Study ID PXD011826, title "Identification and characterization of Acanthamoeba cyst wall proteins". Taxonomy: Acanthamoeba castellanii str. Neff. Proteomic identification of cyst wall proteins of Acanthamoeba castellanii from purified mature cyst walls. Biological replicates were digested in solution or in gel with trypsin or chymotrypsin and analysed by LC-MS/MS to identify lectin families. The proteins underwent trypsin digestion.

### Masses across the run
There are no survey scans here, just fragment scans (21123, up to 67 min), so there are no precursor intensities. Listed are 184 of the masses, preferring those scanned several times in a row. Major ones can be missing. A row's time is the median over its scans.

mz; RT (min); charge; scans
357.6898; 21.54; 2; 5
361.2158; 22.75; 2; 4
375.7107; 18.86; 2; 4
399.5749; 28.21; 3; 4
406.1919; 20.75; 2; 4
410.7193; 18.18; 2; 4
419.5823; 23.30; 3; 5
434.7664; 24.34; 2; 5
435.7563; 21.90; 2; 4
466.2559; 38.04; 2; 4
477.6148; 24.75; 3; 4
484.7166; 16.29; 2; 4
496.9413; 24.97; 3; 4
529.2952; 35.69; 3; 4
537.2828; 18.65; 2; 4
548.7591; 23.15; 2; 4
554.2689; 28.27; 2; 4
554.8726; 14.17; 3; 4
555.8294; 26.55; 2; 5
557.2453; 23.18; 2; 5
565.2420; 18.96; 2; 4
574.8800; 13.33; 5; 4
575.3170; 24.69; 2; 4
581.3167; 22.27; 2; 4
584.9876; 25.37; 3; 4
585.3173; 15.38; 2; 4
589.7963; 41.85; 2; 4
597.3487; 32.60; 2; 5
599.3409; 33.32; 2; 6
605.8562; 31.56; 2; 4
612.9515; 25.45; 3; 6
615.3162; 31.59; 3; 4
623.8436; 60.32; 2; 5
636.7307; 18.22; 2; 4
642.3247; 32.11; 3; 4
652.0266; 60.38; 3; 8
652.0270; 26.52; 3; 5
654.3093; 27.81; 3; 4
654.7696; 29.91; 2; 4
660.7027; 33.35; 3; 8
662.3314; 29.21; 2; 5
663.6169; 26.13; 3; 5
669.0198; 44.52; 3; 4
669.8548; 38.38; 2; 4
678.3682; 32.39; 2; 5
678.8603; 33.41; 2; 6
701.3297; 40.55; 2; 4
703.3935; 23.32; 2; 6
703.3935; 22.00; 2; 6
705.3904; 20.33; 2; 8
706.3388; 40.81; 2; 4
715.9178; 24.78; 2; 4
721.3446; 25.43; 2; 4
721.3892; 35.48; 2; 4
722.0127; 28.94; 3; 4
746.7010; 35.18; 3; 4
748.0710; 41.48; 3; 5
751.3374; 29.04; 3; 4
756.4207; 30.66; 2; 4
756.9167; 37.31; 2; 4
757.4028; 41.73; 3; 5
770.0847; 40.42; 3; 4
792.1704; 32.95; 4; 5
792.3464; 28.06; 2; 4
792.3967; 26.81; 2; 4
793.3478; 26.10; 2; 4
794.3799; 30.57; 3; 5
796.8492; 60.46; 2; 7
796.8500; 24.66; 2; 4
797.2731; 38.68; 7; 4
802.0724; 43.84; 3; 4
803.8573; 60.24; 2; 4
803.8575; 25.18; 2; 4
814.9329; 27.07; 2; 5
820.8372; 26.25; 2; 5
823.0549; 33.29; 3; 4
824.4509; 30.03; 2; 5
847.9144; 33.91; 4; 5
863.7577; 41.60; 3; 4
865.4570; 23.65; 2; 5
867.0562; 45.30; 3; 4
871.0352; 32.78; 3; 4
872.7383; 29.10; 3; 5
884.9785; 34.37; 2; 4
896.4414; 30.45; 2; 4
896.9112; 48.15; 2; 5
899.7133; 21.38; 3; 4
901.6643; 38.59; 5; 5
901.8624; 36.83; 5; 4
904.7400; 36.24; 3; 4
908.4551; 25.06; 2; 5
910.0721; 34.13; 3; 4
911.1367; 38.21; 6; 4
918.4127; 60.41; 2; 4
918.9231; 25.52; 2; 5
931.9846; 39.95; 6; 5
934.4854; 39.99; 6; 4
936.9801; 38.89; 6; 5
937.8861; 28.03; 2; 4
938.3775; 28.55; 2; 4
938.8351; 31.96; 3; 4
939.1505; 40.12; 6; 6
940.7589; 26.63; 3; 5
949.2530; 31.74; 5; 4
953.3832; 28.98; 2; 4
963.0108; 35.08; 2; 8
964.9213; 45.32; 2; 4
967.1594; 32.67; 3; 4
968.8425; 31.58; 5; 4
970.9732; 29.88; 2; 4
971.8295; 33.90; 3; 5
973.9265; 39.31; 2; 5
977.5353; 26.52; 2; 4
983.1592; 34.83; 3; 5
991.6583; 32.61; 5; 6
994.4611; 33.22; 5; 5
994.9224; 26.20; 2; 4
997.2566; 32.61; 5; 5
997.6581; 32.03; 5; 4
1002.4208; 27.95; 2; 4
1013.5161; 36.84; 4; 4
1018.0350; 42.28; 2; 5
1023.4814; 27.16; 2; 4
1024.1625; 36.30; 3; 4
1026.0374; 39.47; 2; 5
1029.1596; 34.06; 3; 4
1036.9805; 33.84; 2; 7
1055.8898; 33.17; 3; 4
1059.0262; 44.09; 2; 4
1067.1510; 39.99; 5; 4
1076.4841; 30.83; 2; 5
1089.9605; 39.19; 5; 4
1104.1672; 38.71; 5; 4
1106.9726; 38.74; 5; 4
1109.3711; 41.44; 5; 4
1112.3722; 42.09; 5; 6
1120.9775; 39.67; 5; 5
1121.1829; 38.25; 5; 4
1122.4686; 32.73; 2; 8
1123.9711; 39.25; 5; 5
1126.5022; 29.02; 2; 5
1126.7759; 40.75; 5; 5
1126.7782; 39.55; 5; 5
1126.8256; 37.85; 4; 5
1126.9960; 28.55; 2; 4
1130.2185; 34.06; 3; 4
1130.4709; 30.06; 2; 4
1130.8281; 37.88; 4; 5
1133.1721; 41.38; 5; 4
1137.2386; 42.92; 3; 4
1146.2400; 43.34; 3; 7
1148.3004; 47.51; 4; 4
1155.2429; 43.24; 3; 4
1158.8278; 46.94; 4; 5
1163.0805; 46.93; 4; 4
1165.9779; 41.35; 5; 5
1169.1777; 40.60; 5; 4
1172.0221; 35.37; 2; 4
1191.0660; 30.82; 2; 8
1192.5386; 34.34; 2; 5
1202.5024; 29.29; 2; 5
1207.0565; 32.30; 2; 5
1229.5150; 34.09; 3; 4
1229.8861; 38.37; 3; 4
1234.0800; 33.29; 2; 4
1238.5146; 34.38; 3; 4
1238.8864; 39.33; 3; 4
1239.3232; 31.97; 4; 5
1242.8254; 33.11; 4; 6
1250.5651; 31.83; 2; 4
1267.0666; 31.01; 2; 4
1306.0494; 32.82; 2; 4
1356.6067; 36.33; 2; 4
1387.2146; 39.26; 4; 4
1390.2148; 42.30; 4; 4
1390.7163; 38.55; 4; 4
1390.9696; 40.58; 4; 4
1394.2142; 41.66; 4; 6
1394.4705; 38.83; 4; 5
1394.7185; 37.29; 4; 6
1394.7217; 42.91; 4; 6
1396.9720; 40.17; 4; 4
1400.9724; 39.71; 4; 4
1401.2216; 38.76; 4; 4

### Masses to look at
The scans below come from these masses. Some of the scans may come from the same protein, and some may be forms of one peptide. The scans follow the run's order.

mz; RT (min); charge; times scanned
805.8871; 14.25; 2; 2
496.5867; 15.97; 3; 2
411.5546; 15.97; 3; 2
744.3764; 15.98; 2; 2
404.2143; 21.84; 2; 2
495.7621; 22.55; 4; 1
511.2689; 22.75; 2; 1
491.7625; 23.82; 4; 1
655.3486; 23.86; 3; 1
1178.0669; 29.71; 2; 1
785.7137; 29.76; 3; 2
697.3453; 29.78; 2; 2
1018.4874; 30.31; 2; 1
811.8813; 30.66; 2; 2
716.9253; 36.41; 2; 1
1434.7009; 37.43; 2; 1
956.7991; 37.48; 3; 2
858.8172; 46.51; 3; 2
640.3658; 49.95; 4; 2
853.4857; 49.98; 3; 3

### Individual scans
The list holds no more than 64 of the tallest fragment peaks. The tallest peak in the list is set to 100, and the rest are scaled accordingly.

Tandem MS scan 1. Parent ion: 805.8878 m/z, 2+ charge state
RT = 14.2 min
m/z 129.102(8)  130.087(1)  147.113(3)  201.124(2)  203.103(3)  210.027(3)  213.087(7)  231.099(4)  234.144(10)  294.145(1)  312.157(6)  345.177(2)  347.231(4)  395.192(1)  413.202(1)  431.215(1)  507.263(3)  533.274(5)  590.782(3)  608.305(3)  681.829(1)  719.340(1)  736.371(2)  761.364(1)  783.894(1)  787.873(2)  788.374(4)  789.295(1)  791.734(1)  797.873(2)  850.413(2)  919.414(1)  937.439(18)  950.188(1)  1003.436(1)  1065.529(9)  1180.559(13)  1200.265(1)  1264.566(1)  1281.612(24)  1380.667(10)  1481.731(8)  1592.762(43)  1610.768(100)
Suggested sequence: ETVTDKSNQTC(cam)LSK (0.99)
Marked peaks:
y1-H2O: 129.102
y1-NH3: 130.087
y1: 147.113
int(TV): 201.124
a2: 203.103
b2-H2O: 213.087
b2: 231.099
y2: 234.144
b3-H2O: 312.157
int(TDK): 345.177
y3: 347.231
b4-H2O: 413.202
b4: 431.215
y4: 507.263
y9²⁺: 533.274
y10²⁺: 590.782
y5: 608.305
y12-H2O²⁺: 681.829
y6-NH3: 719.340
y6: 736.371
b7: 761.364
y7: 850.413
y8-H2O: 919.414
y8: 937.439
y9: 1065.529
y10: 1180.559
b11: 1264.566
y11: 1281.612
y12: 1380.667
y13: 1481.731
p: 1610.768

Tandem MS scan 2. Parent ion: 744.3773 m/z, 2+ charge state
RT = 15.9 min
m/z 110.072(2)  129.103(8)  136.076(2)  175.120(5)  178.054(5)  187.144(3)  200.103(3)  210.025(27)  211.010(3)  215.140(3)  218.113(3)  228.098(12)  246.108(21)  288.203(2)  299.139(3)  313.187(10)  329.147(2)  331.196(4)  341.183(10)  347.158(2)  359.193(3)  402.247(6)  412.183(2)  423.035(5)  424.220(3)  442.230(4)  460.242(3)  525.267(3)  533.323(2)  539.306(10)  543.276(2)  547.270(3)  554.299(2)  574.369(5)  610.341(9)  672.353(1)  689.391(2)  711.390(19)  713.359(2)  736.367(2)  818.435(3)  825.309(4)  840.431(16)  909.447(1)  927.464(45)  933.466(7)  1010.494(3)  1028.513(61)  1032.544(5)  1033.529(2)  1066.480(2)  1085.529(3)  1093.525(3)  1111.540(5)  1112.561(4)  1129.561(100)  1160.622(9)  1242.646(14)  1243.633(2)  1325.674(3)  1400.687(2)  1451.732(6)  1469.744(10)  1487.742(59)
Suggested sequence: SGTITTSETAHNLR (0.99)
Marked peaks:
imm H: 110.072
y1: 175.120
int(TI-CO): 187.144
int(TI): 215.140
a3: 218.113
b3-H2O: 228.098
b3: 246.108
y2: 288.203
a4: 331.196
b4-H2O: 341.183
b4: 359.193
y3: 402.247
b5-H2O: 442.230
b5: 460.242
y4: 539.306
b6-H2O: 543.276
y5: 610.341
y12²⁺: 672.353
y6: 711.390
y7: 840.431
y8-H2O: 909.447
y8: 927.464
y9-H2O: 1010.494
y9: 1028.513
y10-H2O: 1111.540
y10: 1129.561
y11: 1242.646
y12-H2O: 1325.674
p: 1487.742

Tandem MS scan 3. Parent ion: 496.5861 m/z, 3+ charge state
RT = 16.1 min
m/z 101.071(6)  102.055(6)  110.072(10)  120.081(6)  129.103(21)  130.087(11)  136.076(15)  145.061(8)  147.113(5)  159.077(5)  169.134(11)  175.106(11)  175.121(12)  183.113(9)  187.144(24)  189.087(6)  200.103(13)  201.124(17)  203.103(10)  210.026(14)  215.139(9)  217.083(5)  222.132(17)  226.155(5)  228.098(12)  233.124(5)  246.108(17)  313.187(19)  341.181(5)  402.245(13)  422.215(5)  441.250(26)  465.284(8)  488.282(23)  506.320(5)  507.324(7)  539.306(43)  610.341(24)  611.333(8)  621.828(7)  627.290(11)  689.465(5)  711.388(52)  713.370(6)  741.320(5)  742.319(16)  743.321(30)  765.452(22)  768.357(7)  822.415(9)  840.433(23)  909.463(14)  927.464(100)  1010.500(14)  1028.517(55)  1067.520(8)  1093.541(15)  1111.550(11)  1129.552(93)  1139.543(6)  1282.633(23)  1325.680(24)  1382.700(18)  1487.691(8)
The same neutral mass as scan 2, at another charge and at about the same time. Shared peaks include that scan's y3, y4, y5, y6, y7, y8, y9 and y10.
Suggested sequence: SGTITTSETAHNLR (0.99)
Marked peaks:
imm E: 102.055
imm H: 110.072
b2: 145.061
int(GT): 159.077
int(TT-CO): 175.106
y1: 175.121
int(TI-CO): 187.144
int(TS): 189.087
int(TT): 203.103
int(TI): 215.139
int(SE): 217.083
b3-H2O: 228.098
b3: 246.108
b4-H2O: 341.181
y3: 402.245
y4: 539.306
y5: 610.341
y11²⁺: 621.828
y6: 711.388
y7-H2O: 822.415
y7: 840.433
y8-H2O: 909.463
y8: 927.464
y9-H2O: 1010.500
y9: 1028.517
y10-H2O: 1111.550
y10: 1129.552
y12-H2O: 1325.680
y13-H2O: 1382.700

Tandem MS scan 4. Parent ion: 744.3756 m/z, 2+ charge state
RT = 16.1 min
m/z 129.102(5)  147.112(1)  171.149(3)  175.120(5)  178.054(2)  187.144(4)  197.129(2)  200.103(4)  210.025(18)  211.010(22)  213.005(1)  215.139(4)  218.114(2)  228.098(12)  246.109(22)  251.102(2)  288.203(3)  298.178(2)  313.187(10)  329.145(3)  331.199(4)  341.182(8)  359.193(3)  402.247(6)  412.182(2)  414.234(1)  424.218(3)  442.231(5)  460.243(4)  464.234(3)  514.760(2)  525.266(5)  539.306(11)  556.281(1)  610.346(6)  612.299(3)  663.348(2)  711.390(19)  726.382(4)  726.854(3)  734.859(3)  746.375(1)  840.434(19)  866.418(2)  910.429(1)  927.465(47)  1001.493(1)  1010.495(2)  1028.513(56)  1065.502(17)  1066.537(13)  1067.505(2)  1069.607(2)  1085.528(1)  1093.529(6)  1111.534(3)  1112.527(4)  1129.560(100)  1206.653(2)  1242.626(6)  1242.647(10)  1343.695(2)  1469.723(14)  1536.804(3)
The same neutral mass as scan 3, at another charge and at about the same time. The peaks in common include scan 3's y3, y4, y5, y6, y7, y8, y9 and y10.
Suggested sequence: SGTITTSETAHNLR (0.99)
Marked peaks:
y1: 175.120
int(TI-CO): 187.144
int(TI-H2O): 197.129
int(TI): 215.139
a3: 218.114
b3-H2O: 228.098
b3: 246.109
y2: 288.203
a4: 331.199
b4-H2O: 341.182
b4: 359.193
y3: 402.247
b5-H2O: 442.231
b5: 460.243
y8²⁺: 464.234
y9²⁺: 514.760
y4: 539.306
y10-H2O²⁺: 556.281
y5: 610.346
y12-H2O²⁺: 663.348
y6: 711.390
y7: 840.434
y8: 927.465
y9-H2O: 1010.495
y9: 1028.513
y10-NH3: 1112.527
y10: 1129.560
y11: 1242.647
y12: 1343.695

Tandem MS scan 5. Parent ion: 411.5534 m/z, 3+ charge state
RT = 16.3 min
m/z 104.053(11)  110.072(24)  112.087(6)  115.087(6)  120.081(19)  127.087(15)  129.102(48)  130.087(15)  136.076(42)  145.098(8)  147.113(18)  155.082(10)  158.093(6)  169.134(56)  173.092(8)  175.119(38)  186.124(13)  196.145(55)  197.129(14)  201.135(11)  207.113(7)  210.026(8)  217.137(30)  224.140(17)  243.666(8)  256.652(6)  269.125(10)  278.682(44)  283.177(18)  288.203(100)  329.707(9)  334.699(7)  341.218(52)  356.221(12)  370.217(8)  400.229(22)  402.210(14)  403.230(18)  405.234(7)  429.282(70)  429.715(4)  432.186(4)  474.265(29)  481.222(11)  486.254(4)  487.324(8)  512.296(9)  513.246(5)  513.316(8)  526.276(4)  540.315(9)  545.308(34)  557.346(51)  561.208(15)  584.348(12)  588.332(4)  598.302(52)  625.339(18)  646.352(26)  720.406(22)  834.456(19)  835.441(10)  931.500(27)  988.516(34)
Suggested sequence: IMGPNYQPGKK (0.99)
Marked peaks:
imm M: 104.053
y1-H2O: 129.102
y1-NH3: 130.087
imm Y: 136.076
y1: 147.113
a2: 217.137
int(GPN): 269.125
int(PGK): 283.177
y4: 429.282
int(GPNY): 432.186
y9-NH3²⁺: 486.254
b5: 513.246
y5-NH3: 540.315
y5: 557.346
y6: 720.406
y7: 834.456
y8: 931.500
y9: 988.516

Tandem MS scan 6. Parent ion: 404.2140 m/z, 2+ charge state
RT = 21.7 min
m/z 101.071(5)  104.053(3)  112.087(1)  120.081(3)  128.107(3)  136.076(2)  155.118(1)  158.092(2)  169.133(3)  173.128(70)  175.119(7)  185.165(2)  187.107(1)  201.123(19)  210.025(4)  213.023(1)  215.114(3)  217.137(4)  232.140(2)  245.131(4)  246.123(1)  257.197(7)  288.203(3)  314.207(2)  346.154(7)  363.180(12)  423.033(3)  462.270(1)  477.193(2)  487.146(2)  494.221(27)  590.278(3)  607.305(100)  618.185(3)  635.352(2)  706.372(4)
Suggested sequence: TVLMMGR (0.99)
Marked peaks:
imm M: 104.053
imm R-NH3: 112.087
y1-NH3: 158.092
a2: 173.128
y1: 175.119
b2: 201.123
y2-NH3: 215.114
int(LM-CO): 217.137
y2: 232.140
int(LM): 245.131
b3: 314.207
y3-NH3: 346.154
y3: 363.180
y4-NH3: 477.193
y4: 494.221
y5-NH3: 590.278
y5: 607.305
y6: 706.372

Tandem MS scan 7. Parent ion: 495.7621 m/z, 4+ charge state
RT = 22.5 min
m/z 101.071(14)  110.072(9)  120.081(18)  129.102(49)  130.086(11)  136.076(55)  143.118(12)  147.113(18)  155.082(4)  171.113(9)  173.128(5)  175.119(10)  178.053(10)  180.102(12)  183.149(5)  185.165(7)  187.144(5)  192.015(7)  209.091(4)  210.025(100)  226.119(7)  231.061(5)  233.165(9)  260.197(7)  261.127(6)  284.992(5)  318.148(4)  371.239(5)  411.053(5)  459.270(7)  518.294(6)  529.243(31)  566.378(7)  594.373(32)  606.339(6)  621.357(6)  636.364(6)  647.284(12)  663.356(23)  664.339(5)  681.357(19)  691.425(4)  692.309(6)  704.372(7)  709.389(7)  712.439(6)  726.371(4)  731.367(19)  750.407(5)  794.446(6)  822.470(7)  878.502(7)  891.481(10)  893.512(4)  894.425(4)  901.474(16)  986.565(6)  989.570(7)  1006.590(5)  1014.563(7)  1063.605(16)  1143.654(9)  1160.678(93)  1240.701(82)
Suggested sequence: IM(ox)GPNYQPGKKDDLFIK (0.99)
Marked peaks:
imm Q: 101.071
imm F: 120.081
y1-H2O: 129.102
y1-NH3: 130.086
imm Y: 136.076
y1: 147.113
y2: 260.197
b2: 261.127
b3: 318.148
b5: 529.243
b6: 692.309
y6: 750.407
y7: 878.502
y8-NH3: 989.570
y8: 1006.590
y9: 1063.605
y10-NH3: 1143.654
y10: 1160.678

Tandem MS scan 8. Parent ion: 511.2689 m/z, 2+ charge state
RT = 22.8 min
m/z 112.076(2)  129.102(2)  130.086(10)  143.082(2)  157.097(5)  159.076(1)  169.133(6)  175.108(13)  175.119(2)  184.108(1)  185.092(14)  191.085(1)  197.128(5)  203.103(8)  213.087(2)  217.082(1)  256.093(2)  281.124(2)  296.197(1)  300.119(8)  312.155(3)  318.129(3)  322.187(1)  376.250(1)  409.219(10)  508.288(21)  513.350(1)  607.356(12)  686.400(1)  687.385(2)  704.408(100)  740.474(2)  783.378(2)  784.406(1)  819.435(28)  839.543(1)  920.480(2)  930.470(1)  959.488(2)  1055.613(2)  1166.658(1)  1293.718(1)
Suggested sequence: TTDPVVSFR (0.99)
Marked peaks:
int(PV-CO): 169.133
a2: 175.108
y1: 175.119
b2-H2O: 185.092
int(PV): 197.128
b2: 203.103
int(DP): 213.087
int(TD): 217.082
int(PVV): 296.197
b3-H2O: 300.119
int(DPV): 312.155
b3: 318.129
y2: 322.187
y3: 409.219
y4: 508.288
y5: 607.356
y6-H2O: 686.400
y6-NH3: 687.385
y6: 704.408
y7: 819.435
y8: 920.480

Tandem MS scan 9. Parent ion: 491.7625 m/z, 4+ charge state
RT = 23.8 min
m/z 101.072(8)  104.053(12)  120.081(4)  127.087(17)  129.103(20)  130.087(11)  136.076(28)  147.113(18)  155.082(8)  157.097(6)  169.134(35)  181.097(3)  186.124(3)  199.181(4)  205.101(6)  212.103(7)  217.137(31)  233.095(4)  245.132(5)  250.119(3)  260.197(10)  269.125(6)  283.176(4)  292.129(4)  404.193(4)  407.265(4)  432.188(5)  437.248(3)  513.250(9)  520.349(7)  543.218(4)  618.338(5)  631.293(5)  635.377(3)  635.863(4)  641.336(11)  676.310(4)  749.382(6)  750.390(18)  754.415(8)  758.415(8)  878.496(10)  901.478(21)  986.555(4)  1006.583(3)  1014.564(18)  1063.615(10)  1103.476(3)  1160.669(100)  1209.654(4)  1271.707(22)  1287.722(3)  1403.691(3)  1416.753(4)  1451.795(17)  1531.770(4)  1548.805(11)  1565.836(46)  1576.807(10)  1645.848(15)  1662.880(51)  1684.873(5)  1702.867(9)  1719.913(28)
Against scan 7, the neutral mass is about 16.00 Da lighter. Recurring here: that scan's y1, y2, y7, y9 and y10. Moved by the same mass: that scan's b2 to 245.132, b5 to 513.250, b6 to 676.310.
Suggested sequence: IMGPNYQPGKKDDLFIK (0.99)
Marked peaks:
imm Q: 101.072
imm M: 104.053
imm F: 120.081
int(GP-CO): 127.087
y1-H2O: 129.103
y1-NH3: 130.087
imm Y: 136.076
y1: 147.113
int(GP): 155.082
int(GK): 186.124
int(PN): 212.103
a2: 217.137
b2: 245.132
y2: 260.197
int(GPN): 269.125
int(PGK): 283.176
int(YQ): 292.129
y3: 407.265
int(GPNY): 432.188
b5: 513.250
y4: 520.349
y5: 635.377
y11-H2O²⁺: 635.863
b6: 676.310
y7: 878.496
y9: 1063.615
y10: 1160.669
y11-NH3: 1271.707
y12: 1451.795
y13-NH3: 1548.805
y13: 1565.836
y14-NH3: 1645.848
y14: 1662.880
y15-NH3: 1702.867
y15: 1719.913

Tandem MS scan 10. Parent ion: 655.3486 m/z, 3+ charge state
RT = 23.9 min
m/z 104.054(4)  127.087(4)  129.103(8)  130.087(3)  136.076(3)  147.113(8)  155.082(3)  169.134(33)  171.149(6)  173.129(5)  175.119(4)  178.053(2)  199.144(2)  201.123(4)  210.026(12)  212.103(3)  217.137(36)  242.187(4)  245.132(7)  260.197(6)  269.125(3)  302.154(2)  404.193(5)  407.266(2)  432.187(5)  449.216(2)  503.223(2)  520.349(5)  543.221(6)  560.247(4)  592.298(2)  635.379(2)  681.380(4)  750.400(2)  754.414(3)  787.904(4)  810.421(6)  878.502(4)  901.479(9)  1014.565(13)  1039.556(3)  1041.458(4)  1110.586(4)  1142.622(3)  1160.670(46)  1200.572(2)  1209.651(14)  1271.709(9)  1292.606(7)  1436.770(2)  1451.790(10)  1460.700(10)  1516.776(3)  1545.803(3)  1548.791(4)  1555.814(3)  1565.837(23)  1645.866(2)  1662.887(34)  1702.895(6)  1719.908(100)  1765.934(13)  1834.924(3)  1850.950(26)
The same neutral mass as scan 9, in a different charge state and at about the same time. The peaks in common include that scan's y4, y5, y7, y10, y12, y13, y14 and y15.
Suggested sequence: IMGPNYQPGKKDDLFIK (0.99)
Marked peaks:
imm M: 104.054
int(GP-CO): 127.087
y1-H2O: 129.103
y1-NH3: 130.087
imm Y: 136.076
y1: 147.113
int(GP): 155.082
int(PN): 212.103
a2: 217.137
y2-H2O: 242.187
b2: 245.132
y2: 260.197
int(GPN): 269.125
b3: 302.154
y3: 407.266
int(GPNY): 432.187
int(PNYQ): 503.223
y4: 520.349
y5: 635.379
y6: 750.400
y7: 878.502
y10: 1160.670
y11-NH3: 1271.709
y12: 1451.790
y13: 1565.837
y14-NH3: 1645.866
y14: 1662.887
y15-NH3: 1702.895
y15: 1719.908
y16: 1850.950

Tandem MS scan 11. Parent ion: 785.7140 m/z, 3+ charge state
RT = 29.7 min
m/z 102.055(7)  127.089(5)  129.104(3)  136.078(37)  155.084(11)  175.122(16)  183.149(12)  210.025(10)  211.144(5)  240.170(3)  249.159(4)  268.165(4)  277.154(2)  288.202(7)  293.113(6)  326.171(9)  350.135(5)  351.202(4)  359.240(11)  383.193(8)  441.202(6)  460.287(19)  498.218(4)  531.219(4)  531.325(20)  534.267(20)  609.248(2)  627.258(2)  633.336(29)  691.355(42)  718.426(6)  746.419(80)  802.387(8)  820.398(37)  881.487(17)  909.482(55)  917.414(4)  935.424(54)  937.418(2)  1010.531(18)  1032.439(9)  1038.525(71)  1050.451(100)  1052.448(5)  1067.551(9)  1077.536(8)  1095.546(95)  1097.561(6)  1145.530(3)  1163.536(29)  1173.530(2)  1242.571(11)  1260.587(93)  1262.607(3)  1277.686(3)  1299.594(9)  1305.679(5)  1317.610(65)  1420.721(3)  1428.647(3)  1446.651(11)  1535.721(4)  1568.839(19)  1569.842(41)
Suggested sequence: YRVDVLYEGPLDDEC(cam)ATAIR (0.99)
Marked peaks:
imm E: 102.055
imm Y: 136.078
y1: 175.122
int(PL-CO): 183.149
int(PL): 211.144
int(LY-CO): 249.159
int(GPL): 268.165
int(LY): 277.154
y2: 288.202
int(YE): 293.113
int(PLD): 326.171
int(YEG): 350.135
y3: 359.240
int(GPLD): 383.193
y4: 460.287
y5: 531.325
b4: 534.267
b5: 633.336
y6: 691.355
a6: 718.426
b6: 746.419
y7-H2O: 802.387
y7: 820.398
a7: 881.487
b7: 909.482
y8-H2O: 917.414
y8: 935.424
a8: 1010.531
y9-H2O: 1032.439
b8: 1038.525
y9: 1050.451
a9: 1067.551
b9-H2O: 1077.536
b9: 1095.546
y10-H2O: 1145.530
y10: 1163.536
y11-H2O: 1242.571
y11: 1260.587
a11: 1277.686
y12-H2O: 1299.594
b11: 1305.679
y12: 1317.610
b12: 1420.721
y13-H2O: 1428.647
y13: 1446.651

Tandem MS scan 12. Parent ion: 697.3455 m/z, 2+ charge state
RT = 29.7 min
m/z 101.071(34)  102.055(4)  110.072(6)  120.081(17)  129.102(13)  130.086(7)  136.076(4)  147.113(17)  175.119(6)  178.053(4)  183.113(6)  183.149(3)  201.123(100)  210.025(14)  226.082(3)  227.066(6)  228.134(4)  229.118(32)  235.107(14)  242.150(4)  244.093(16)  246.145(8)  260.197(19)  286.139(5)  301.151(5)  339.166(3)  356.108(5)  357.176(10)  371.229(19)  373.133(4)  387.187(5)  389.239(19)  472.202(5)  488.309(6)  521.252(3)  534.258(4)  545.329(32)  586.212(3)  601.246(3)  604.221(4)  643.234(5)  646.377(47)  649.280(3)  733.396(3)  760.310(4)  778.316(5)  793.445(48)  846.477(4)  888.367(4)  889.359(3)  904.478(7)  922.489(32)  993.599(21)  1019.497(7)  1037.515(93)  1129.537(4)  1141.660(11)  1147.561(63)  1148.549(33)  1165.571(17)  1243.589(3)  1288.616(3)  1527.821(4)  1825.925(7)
Suggested sequence: DLQDEFTGVELK (0.99)
Marked peaks:
imm Q: 101.071
imm E: 102.055
imm F: 120.081
y1-H2O: 129.102
y1-NH3: 130.086
y1: 147.113
a2: 201.123
b2: 229.118
int(LQ): 242.150
int(QD): 244.093
y2: 260.197
int(GVE): 286.139
b3-H2O: 339.166
b3: 357.176
y3-H2O: 371.229
int(QDE): 373.133
int(TGVE): 387.187
y3: 389.239
b4: 472.202
y4: 488.309
y5: 545.329
b5: 601.246
y6: 646.377
y7: 793.445
b8-H2O: 888.367
b8-NH3: 889.359
y8-H2O: 904.478
y8: 922.489
y9-H2O: 1019.497
y9: 1037.515
y10-H2O: 1147.561
y10-NH3: 1148.549
y10: 1165.571

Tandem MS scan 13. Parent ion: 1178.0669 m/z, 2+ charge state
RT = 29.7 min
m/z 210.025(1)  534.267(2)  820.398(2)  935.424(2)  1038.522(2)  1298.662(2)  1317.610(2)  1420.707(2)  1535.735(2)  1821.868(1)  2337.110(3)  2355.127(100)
Same neutral mass as scan 11, at another charge and at about the same time. The peaks in common include scan 11's b4, b8, b12, y7, y8 and y12.
Suggested sequence: YRVDVLYEGPLDDEC(cam)ATAIR (0.60)
Marked peaks:
b4: 534.267
y7: 820.398
y8: 935.424
b8: 1038.522
y12: 1317.610
b12: 1420.707
b13: 1535.735
y16: 1821.868
p: 2355.127

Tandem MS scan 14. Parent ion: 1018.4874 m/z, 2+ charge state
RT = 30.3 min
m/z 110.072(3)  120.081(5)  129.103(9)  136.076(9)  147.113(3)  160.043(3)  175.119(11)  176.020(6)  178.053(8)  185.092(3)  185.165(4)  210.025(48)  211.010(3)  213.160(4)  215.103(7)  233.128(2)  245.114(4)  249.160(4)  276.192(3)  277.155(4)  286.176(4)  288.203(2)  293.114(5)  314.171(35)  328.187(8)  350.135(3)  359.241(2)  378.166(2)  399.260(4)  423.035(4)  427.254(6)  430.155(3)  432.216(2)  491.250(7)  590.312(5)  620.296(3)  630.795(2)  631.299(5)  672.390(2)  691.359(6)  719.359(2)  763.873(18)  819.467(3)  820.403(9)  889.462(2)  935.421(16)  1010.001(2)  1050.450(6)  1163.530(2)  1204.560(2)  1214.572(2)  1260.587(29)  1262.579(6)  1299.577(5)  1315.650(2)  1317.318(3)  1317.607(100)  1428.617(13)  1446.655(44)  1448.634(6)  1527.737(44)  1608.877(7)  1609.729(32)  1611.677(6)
Relative to scan 11, the neutral mass is about 319.16 Da lighter. Shared peaks include scan 11's y6, y7, y8, y9, y10, y11, y12 and y13. Moved by the same mass: that scan's b4 to 215.103 (b2 here), b5 to 314.171 (b3 here), b6 to 427.254 (b4 here), b7 to 590.312 (b5 here), b8 to 719.359 (b6 here).
Suggested sequence: VDVLYEGPLDDEC(cam)ATAIR (0.99)
Marked peaks:
imm Y: 136.076
y1: 175.119
int(VL-CO): 185.165
int(VL): 213.160
b2: 215.103
int(LY-CO): 249.160
int(LY): 277.155
a3: 286.176
y2: 288.203
int(YE): 293.114
b3: 314.171
int(DVL): 328.187
int(YEG): 350.135
y3: 359.241
a4: 399.260
b4: 427.254
int(DVLY): 491.250
b5: 590.312
y11²⁺: 630.795
y6: 691.359
b6: 719.359
y7: 820.403
y8: 935.421
y9: 1050.450
y10: 1163.530
y11: 1260.587
y12: 1317.607
y13: 1446.655
y14: 1609.729

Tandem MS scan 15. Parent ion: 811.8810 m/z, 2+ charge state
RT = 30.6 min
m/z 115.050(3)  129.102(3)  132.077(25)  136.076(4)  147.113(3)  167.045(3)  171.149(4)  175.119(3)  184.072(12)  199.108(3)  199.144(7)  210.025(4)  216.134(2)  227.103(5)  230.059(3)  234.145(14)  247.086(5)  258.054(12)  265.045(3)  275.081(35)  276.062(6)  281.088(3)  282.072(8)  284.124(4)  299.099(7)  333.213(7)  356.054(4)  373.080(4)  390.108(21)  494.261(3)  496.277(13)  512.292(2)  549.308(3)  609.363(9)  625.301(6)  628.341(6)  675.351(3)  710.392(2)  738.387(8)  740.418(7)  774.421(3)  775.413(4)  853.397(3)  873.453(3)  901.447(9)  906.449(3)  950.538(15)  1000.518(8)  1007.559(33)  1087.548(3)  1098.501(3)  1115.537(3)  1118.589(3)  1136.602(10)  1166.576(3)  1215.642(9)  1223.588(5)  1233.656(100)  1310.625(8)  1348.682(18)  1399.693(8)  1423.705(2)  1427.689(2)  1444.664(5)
Suggested sequence: NC(cam)DPEGPLMLYVSK (0.99)
Marked peaks:
y1-H2O: 129.102
imm Y: 136.076
y1: 147.113
int(PE-CO): 199.108
y2-H2O: 216.134
int(PE): 227.103
y2: 234.145
a2: 247.086
b2-NH3: 258.054
b2: 275.081
int(PEG): 284.124
y3: 333.213
b3-NH3: 373.080
b3: 390.108
int(PEGPL): 494.261
y4: 496.277
y5: 609.363
int(PEGPLM): 625.301
y8: 950.538
y9: 1007.559
y10-H2O: 1118.589
y10: 1136.602
y11-H2O: 1215.642
y11: 1233.656
y12: 1348.682

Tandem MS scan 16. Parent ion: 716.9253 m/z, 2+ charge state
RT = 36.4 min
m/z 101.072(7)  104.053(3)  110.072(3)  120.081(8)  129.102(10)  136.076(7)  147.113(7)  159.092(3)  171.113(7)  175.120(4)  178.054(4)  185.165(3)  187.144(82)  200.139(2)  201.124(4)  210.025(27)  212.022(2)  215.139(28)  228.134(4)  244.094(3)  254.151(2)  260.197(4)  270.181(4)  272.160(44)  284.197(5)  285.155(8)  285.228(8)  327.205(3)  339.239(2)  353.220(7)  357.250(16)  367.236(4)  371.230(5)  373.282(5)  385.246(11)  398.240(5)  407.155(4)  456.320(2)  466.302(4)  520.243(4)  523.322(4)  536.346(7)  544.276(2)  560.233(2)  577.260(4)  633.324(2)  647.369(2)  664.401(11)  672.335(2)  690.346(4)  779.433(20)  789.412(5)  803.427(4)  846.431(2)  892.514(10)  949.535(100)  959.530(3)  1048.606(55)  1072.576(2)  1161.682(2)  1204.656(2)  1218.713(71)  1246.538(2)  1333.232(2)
Suggested sequence: TIGLVGIDQYLLK (0.99)
Marked peaks:
imm Q: 101.072
y1-H2O: 129.102
imm Y: 136.076
y1: 147.113
int(IG): 171.113
a2: 187.144
b2: 215.139
int(DQ): 244.094
b3-H2O: 254.151
y2: 260.197
int(GLV): 270.181
b3: 272.160
int(IGL): 284.197
int(GLVG): 327.205
a4: 357.250
b4-H2O: 367.236
y3: 373.282
b4: 385.246
int(DQY): 407.155
b5-H2O: 466.302
int(IDQY): 520.243
b6-H2O: 523.322
y4: 536.346
y5: 664.401
y6: 779.433
y7: 892.514
y8: 949.535
y9: 1048.606
y10: 1161.682
y11: 1218.713

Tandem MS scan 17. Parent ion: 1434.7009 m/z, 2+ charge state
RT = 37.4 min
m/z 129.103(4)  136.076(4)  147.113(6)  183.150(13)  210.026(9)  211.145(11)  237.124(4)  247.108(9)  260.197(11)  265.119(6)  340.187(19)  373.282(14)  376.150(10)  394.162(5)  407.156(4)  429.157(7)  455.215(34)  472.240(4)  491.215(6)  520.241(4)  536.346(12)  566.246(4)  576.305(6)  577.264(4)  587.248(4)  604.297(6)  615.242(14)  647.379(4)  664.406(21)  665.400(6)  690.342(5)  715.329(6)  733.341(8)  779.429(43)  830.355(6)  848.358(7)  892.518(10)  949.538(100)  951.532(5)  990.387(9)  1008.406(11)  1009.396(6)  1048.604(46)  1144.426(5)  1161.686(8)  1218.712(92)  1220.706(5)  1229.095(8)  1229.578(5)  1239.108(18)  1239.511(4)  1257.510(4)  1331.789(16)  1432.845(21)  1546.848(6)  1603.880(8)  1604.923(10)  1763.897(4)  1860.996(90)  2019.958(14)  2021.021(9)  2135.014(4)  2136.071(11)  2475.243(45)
Compared with scan 16, the neutral mass is about 1435.55 Da heavier. The peaks in common include that scan's y4, y5, y6, y7, y8, y9, y10 and y11.
Suggested sequence: YTEPIEDC(cam)PC(cam)GNTIGLVGIDQYLLK (0.99)
Marked peaks:
y1-H2O: 129.103
imm Y: 136.076
y1: 147.113
int(PI-CO): 183.150
int(PI): 211.145
a2: 237.124
b2-H2O: 247.108
y2: 260.197
b2: 265.119
int(EPI): 340.187
y3: 373.282
b3-H2O: 376.150
b3: 394.162
int(DQY): 407.156
int(PC(cam)GN): 429.157
int(PIED): 455.215
b4: 491.215
int(IDQY): 520.241
y4: 536.346
a5: 576.305
b5: 604.297
int(PIEDC(cam)): 615.242
y5-NH3: 647.379
y5: 664.406
b6-H2O: 715.329
b6: 733.341
y6: 779.429
b7-H2O: 830.355
y7: 892.518
y8: 949.538
b8-H2O: 990.387
b8: 1008.406
y9: 1048.604
y10: 1161.686
y11: 1218.712
y12: 1331.789
y13: 1432.845
y17: 1860.996
y18: 2021.021
y19: 2136.071
y22: 2475.243

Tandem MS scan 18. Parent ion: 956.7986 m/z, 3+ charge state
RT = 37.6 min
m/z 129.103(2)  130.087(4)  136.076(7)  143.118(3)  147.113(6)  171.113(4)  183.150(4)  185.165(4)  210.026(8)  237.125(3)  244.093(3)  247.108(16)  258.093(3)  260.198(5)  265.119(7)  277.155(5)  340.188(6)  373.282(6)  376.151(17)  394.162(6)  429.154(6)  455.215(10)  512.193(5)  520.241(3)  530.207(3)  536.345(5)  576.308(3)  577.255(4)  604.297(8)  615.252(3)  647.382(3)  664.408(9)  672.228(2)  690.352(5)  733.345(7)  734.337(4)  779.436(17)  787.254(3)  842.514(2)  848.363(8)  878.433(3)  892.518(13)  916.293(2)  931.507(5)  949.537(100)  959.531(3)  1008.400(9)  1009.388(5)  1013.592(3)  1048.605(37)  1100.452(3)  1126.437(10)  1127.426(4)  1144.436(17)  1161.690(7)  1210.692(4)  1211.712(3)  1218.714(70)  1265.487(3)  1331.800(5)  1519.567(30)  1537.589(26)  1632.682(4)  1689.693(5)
Same neutral mass as scan 17, at another charge and at about the same time. The peaks in common include that scan's y5, y6, y7, y8, y9, y10, y11 and y12.
Suggested sequence: YTEPIEDC(cam)PC(cam)GNTIGLVGIDQYLLK (0.99)
Marked peaks:
y1-H2O: 129.103
y1-NH3: 130.087
imm Y: 136.076
int(IG-CO): 143.118
y1: 147.113
int(IG): 171.113
a2: 237.125
int(DQ): 244.093
b2-H2O: 247.108
int(C(cam)P): 258.093
y2: 260.198
b2: 265.119
int(YL): 277.155
int(EPI): 340.188
y3: 373.282
b3-H2O: 376.151
b3: 394.162
int(PC(cam)GN): 429.154
int(PIED): 455.215
int(IDQY): 520.241
int(PC(cam)GNT): 530.207
y4: 536.345
a5: 576.308
b5: 604.297
y5-NH3: 647.382
y5: 664.408
b6: 733.345
y6: 779.436
b7: 848.363
y7: 892.518
y8: 949.537
b8: 1008.400
y9: 1048.605
y10: 1161.690
y11: 1218.714
b10: 1265.487
y12: 1331.800
b13: 1537.589
b14-H2O: 1632.682
b15-H2O: 1689.693

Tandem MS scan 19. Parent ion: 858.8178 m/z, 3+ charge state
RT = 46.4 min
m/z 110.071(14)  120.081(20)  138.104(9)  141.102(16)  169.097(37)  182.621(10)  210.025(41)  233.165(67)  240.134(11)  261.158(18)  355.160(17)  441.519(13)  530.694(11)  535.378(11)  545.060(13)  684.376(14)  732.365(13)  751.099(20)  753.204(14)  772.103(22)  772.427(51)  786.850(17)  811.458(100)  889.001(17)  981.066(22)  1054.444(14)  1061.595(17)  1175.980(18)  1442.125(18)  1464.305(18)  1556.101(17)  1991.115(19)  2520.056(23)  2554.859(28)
Suggested sequence: FLPAADALLEM(ox)IVLHLPSPAIAQK (0.60)
Marked peaks:
imm H: 110.071
imm F: 120.081
a2: 233.165
int(PAA): 240.134
b2: 261.158
int(PAAD): 355.160
y22³⁺: 772.103
y8: 811.458
y10: 1061.595

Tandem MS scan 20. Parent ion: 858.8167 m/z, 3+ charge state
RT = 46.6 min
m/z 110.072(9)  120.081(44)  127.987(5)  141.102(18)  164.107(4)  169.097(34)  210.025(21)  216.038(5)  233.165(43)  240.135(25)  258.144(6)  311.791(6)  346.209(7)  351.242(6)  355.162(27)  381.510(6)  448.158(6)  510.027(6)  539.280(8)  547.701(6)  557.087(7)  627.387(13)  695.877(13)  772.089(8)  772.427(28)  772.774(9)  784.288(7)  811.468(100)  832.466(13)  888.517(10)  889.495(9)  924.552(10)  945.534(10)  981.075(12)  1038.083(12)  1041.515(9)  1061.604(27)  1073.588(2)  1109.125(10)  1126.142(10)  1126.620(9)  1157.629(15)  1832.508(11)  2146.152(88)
Suggested sequence: FLPAADALLEM(ox)IVLHLPSPAIAQK (0.90)
Marked peaks:
imm H: 110.072
imm F: 120.081
int(PA-CO): 141.102
int(PA): 169.097
a2: 233.165
int(PAA): 240.135
y2-NH3: 258.144
y3: 346.209
int(PAAD): 355.162
int(PAADAL): 539.280
y6: 627.387
y8: 811.468
y16²⁺: 888.517
y9: 924.552
y19²⁺: 1038.083
y10: 1061.604
y20²⁺: 1073.588
y21²⁺: 1109.125
y22²⁺: 1157.629
y20: 2146.152

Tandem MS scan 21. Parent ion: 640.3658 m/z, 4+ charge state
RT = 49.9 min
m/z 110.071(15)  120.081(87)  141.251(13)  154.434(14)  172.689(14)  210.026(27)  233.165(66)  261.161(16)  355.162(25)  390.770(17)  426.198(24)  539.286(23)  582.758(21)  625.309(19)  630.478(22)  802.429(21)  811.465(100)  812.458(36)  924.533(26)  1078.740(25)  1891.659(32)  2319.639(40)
Suggested sequence: FLPAADALLEMIVLHLPSPAIAQK (0.60)
Marked peaks:
imm H: 110.071
imm F: 120.081
a2: 233.165
b2: 261.161
int(PAAD): 355.162
int(PAADA): 426.198
int(PAADAL): 539.286
y8: 811.465

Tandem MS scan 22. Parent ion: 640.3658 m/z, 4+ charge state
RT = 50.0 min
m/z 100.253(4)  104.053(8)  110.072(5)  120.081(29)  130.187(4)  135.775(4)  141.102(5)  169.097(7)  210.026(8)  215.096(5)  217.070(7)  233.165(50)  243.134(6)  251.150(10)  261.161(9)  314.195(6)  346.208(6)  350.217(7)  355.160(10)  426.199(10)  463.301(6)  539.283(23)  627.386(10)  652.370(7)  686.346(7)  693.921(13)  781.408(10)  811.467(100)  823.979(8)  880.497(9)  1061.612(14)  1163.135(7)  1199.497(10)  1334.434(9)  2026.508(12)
Relative to scan 20, the neutral mass is about 15.99 Da lighter. Shared peaks include scan 20's y3, y6, y8 and y10.
Suggested sequence: FLPAADALLEMIVLHLPSPAIAQK (0.90)
Marked peaks:
imm M: 104.053
imm H: 110.072
imm F: 120.081
int(PA-CO): 141.102
int(PA): 169.097
a2: 233.165
int(LE): 243.134
int(LH): 251.150
b2: 261.161
y6²⁺: 314.195
y3: 346.208
int(VLH): 350.217
int(PAAD): 355.160
int(PAADA): 426.199
int(IVLH): 463.301
int(PAADAL): 539.283
y6: 627.386
b7: 686.346
y13²⁺: 693.921
y8: 811.467
y15²⁺: 823.979
y16²⁺: 880.497
y10: 1061.612

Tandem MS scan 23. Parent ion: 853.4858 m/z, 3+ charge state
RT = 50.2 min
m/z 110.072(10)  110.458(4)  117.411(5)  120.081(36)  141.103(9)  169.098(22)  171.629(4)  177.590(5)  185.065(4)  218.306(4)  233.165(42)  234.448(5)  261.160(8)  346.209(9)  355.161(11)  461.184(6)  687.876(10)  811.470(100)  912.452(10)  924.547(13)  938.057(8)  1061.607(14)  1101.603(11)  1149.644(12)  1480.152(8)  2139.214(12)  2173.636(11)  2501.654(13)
Same neutral mass as scan 22, at another charge and at about the same time. Recurring here: that scan's b2, y3, y8 and y10.
Suggested sequence: FLPAADALLEMIVLHLPSPAIAQK (0.60)
Marked peaks:
imm H: 110.072
imm F: 120.081
int(PA-CO): 141.103
int(PA): 169.098
a2: 233.165
b2: 261.160
y3: 346.209
int(PAAD): 355.161
y8: 811.470
y9: 924.547
y10: 1061.607
y22²⁺: 1149.644

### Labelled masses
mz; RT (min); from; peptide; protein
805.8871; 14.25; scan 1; ETVTDKSNQTC(cam)LSK; Eukaryotic translation elongation factor 2, putative (L8GT20)
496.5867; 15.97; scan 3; SGTITTSETAHNLR; Eukaryotic translation elongation factor 2, putative (L8GT20)
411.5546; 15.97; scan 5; IMGPNYQPGKK; Eukaryotic translation elongation factor 2, putative (L8GT20)
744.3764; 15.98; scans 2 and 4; SGTITTSETAHNLR; Eukaryotic translation elongation factor 2, putative (L8GT20)
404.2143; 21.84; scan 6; TVLMMGR; Eukaryotic translation elongation factor 2, putative (L8GT20)
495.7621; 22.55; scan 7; IM(ox)GPNYQPGKKDDLFIK; Eukaryotic translation elongation factor 2, putative (L8GT20)
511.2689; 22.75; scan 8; TTDPVVSFR; Eukaryotic translation elongation factor 2, putative (L8GT20)
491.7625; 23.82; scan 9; IMGPNYQPGKKDDLFIK; Eukaryotic translation elongation factor 2, putative (L8GT20)
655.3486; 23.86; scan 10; IMGPNYQPGKKDDLFIK; Eukaryotic translation elongation factor 2, putative (L8GT20)
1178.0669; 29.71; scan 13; YRVDVLYEGPLDDEC(cam)ATAIR (uncertain); Eukaryotic translation elongation factor 2, putative (L8GT20), if the peptide is right
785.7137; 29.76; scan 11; YRVDVLYEGPLDDEC(cam)ATAIR; Eukaryotic translation elongation factor 2, putative (L8GT20)
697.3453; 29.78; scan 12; DLQDEFTGVELK; Eukaryotic translation elongation factor 2, putative (L8GT20)
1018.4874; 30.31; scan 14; VDVLYEGPLDDEC(cam)ATAIR; Eukaryotic translation elongation factor 2, putative (L8GT20)
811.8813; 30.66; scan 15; NC(cam)DPEGPLMLYVSK; Eukaryotic translation elongation factor 2, putative (L8GT20)
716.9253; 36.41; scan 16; TIGLVGIDQYLLK; Eukaryotic translation elongation factor 2, putative (L8GT20)
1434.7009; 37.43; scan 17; YTEPIEDC(cam)PC(cam)GNTIGLVGIDQYLLK; Eukaryotic translation elongation factor 2, putative (L8GT20)
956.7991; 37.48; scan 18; YTEPIEDC(cam)PC(cam)GNTIGLVGIDQYLLK; Eukaryotic translation elongation factor 2, putative (L8GT20)
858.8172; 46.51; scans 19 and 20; FLPAADALLEM(ox)IVLHLPSPAIAQK; Eukaryotic translation elongation factor 2, putative (L8GT20)
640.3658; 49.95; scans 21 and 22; FLPAADALLEMIVLHLPSPAIAQK; Eukaryotic translation elongation factor 2, putative (L8GT20)
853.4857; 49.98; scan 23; FLPAADALLEMIVLHLPSPAIAQK (uncertain); Eukaryotic translation elongation factor 2, putative (L8GT20), if the peptide is right

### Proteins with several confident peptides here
- Scans 1, 2, 3, 4, 5, 6, 7, 8, 9, 10, 11, 12, 14, 15, 16, 17, 18, 20 and 22: 13 peptides of Eukaryotic translation elongation factor 2, putative (ACA1_220140, L8GT20). These scans cover residues 325-382, 411-427, 432-477 and 542-576 of its 839 residues. Scans 13, 19, 21 and 23 may belong here too.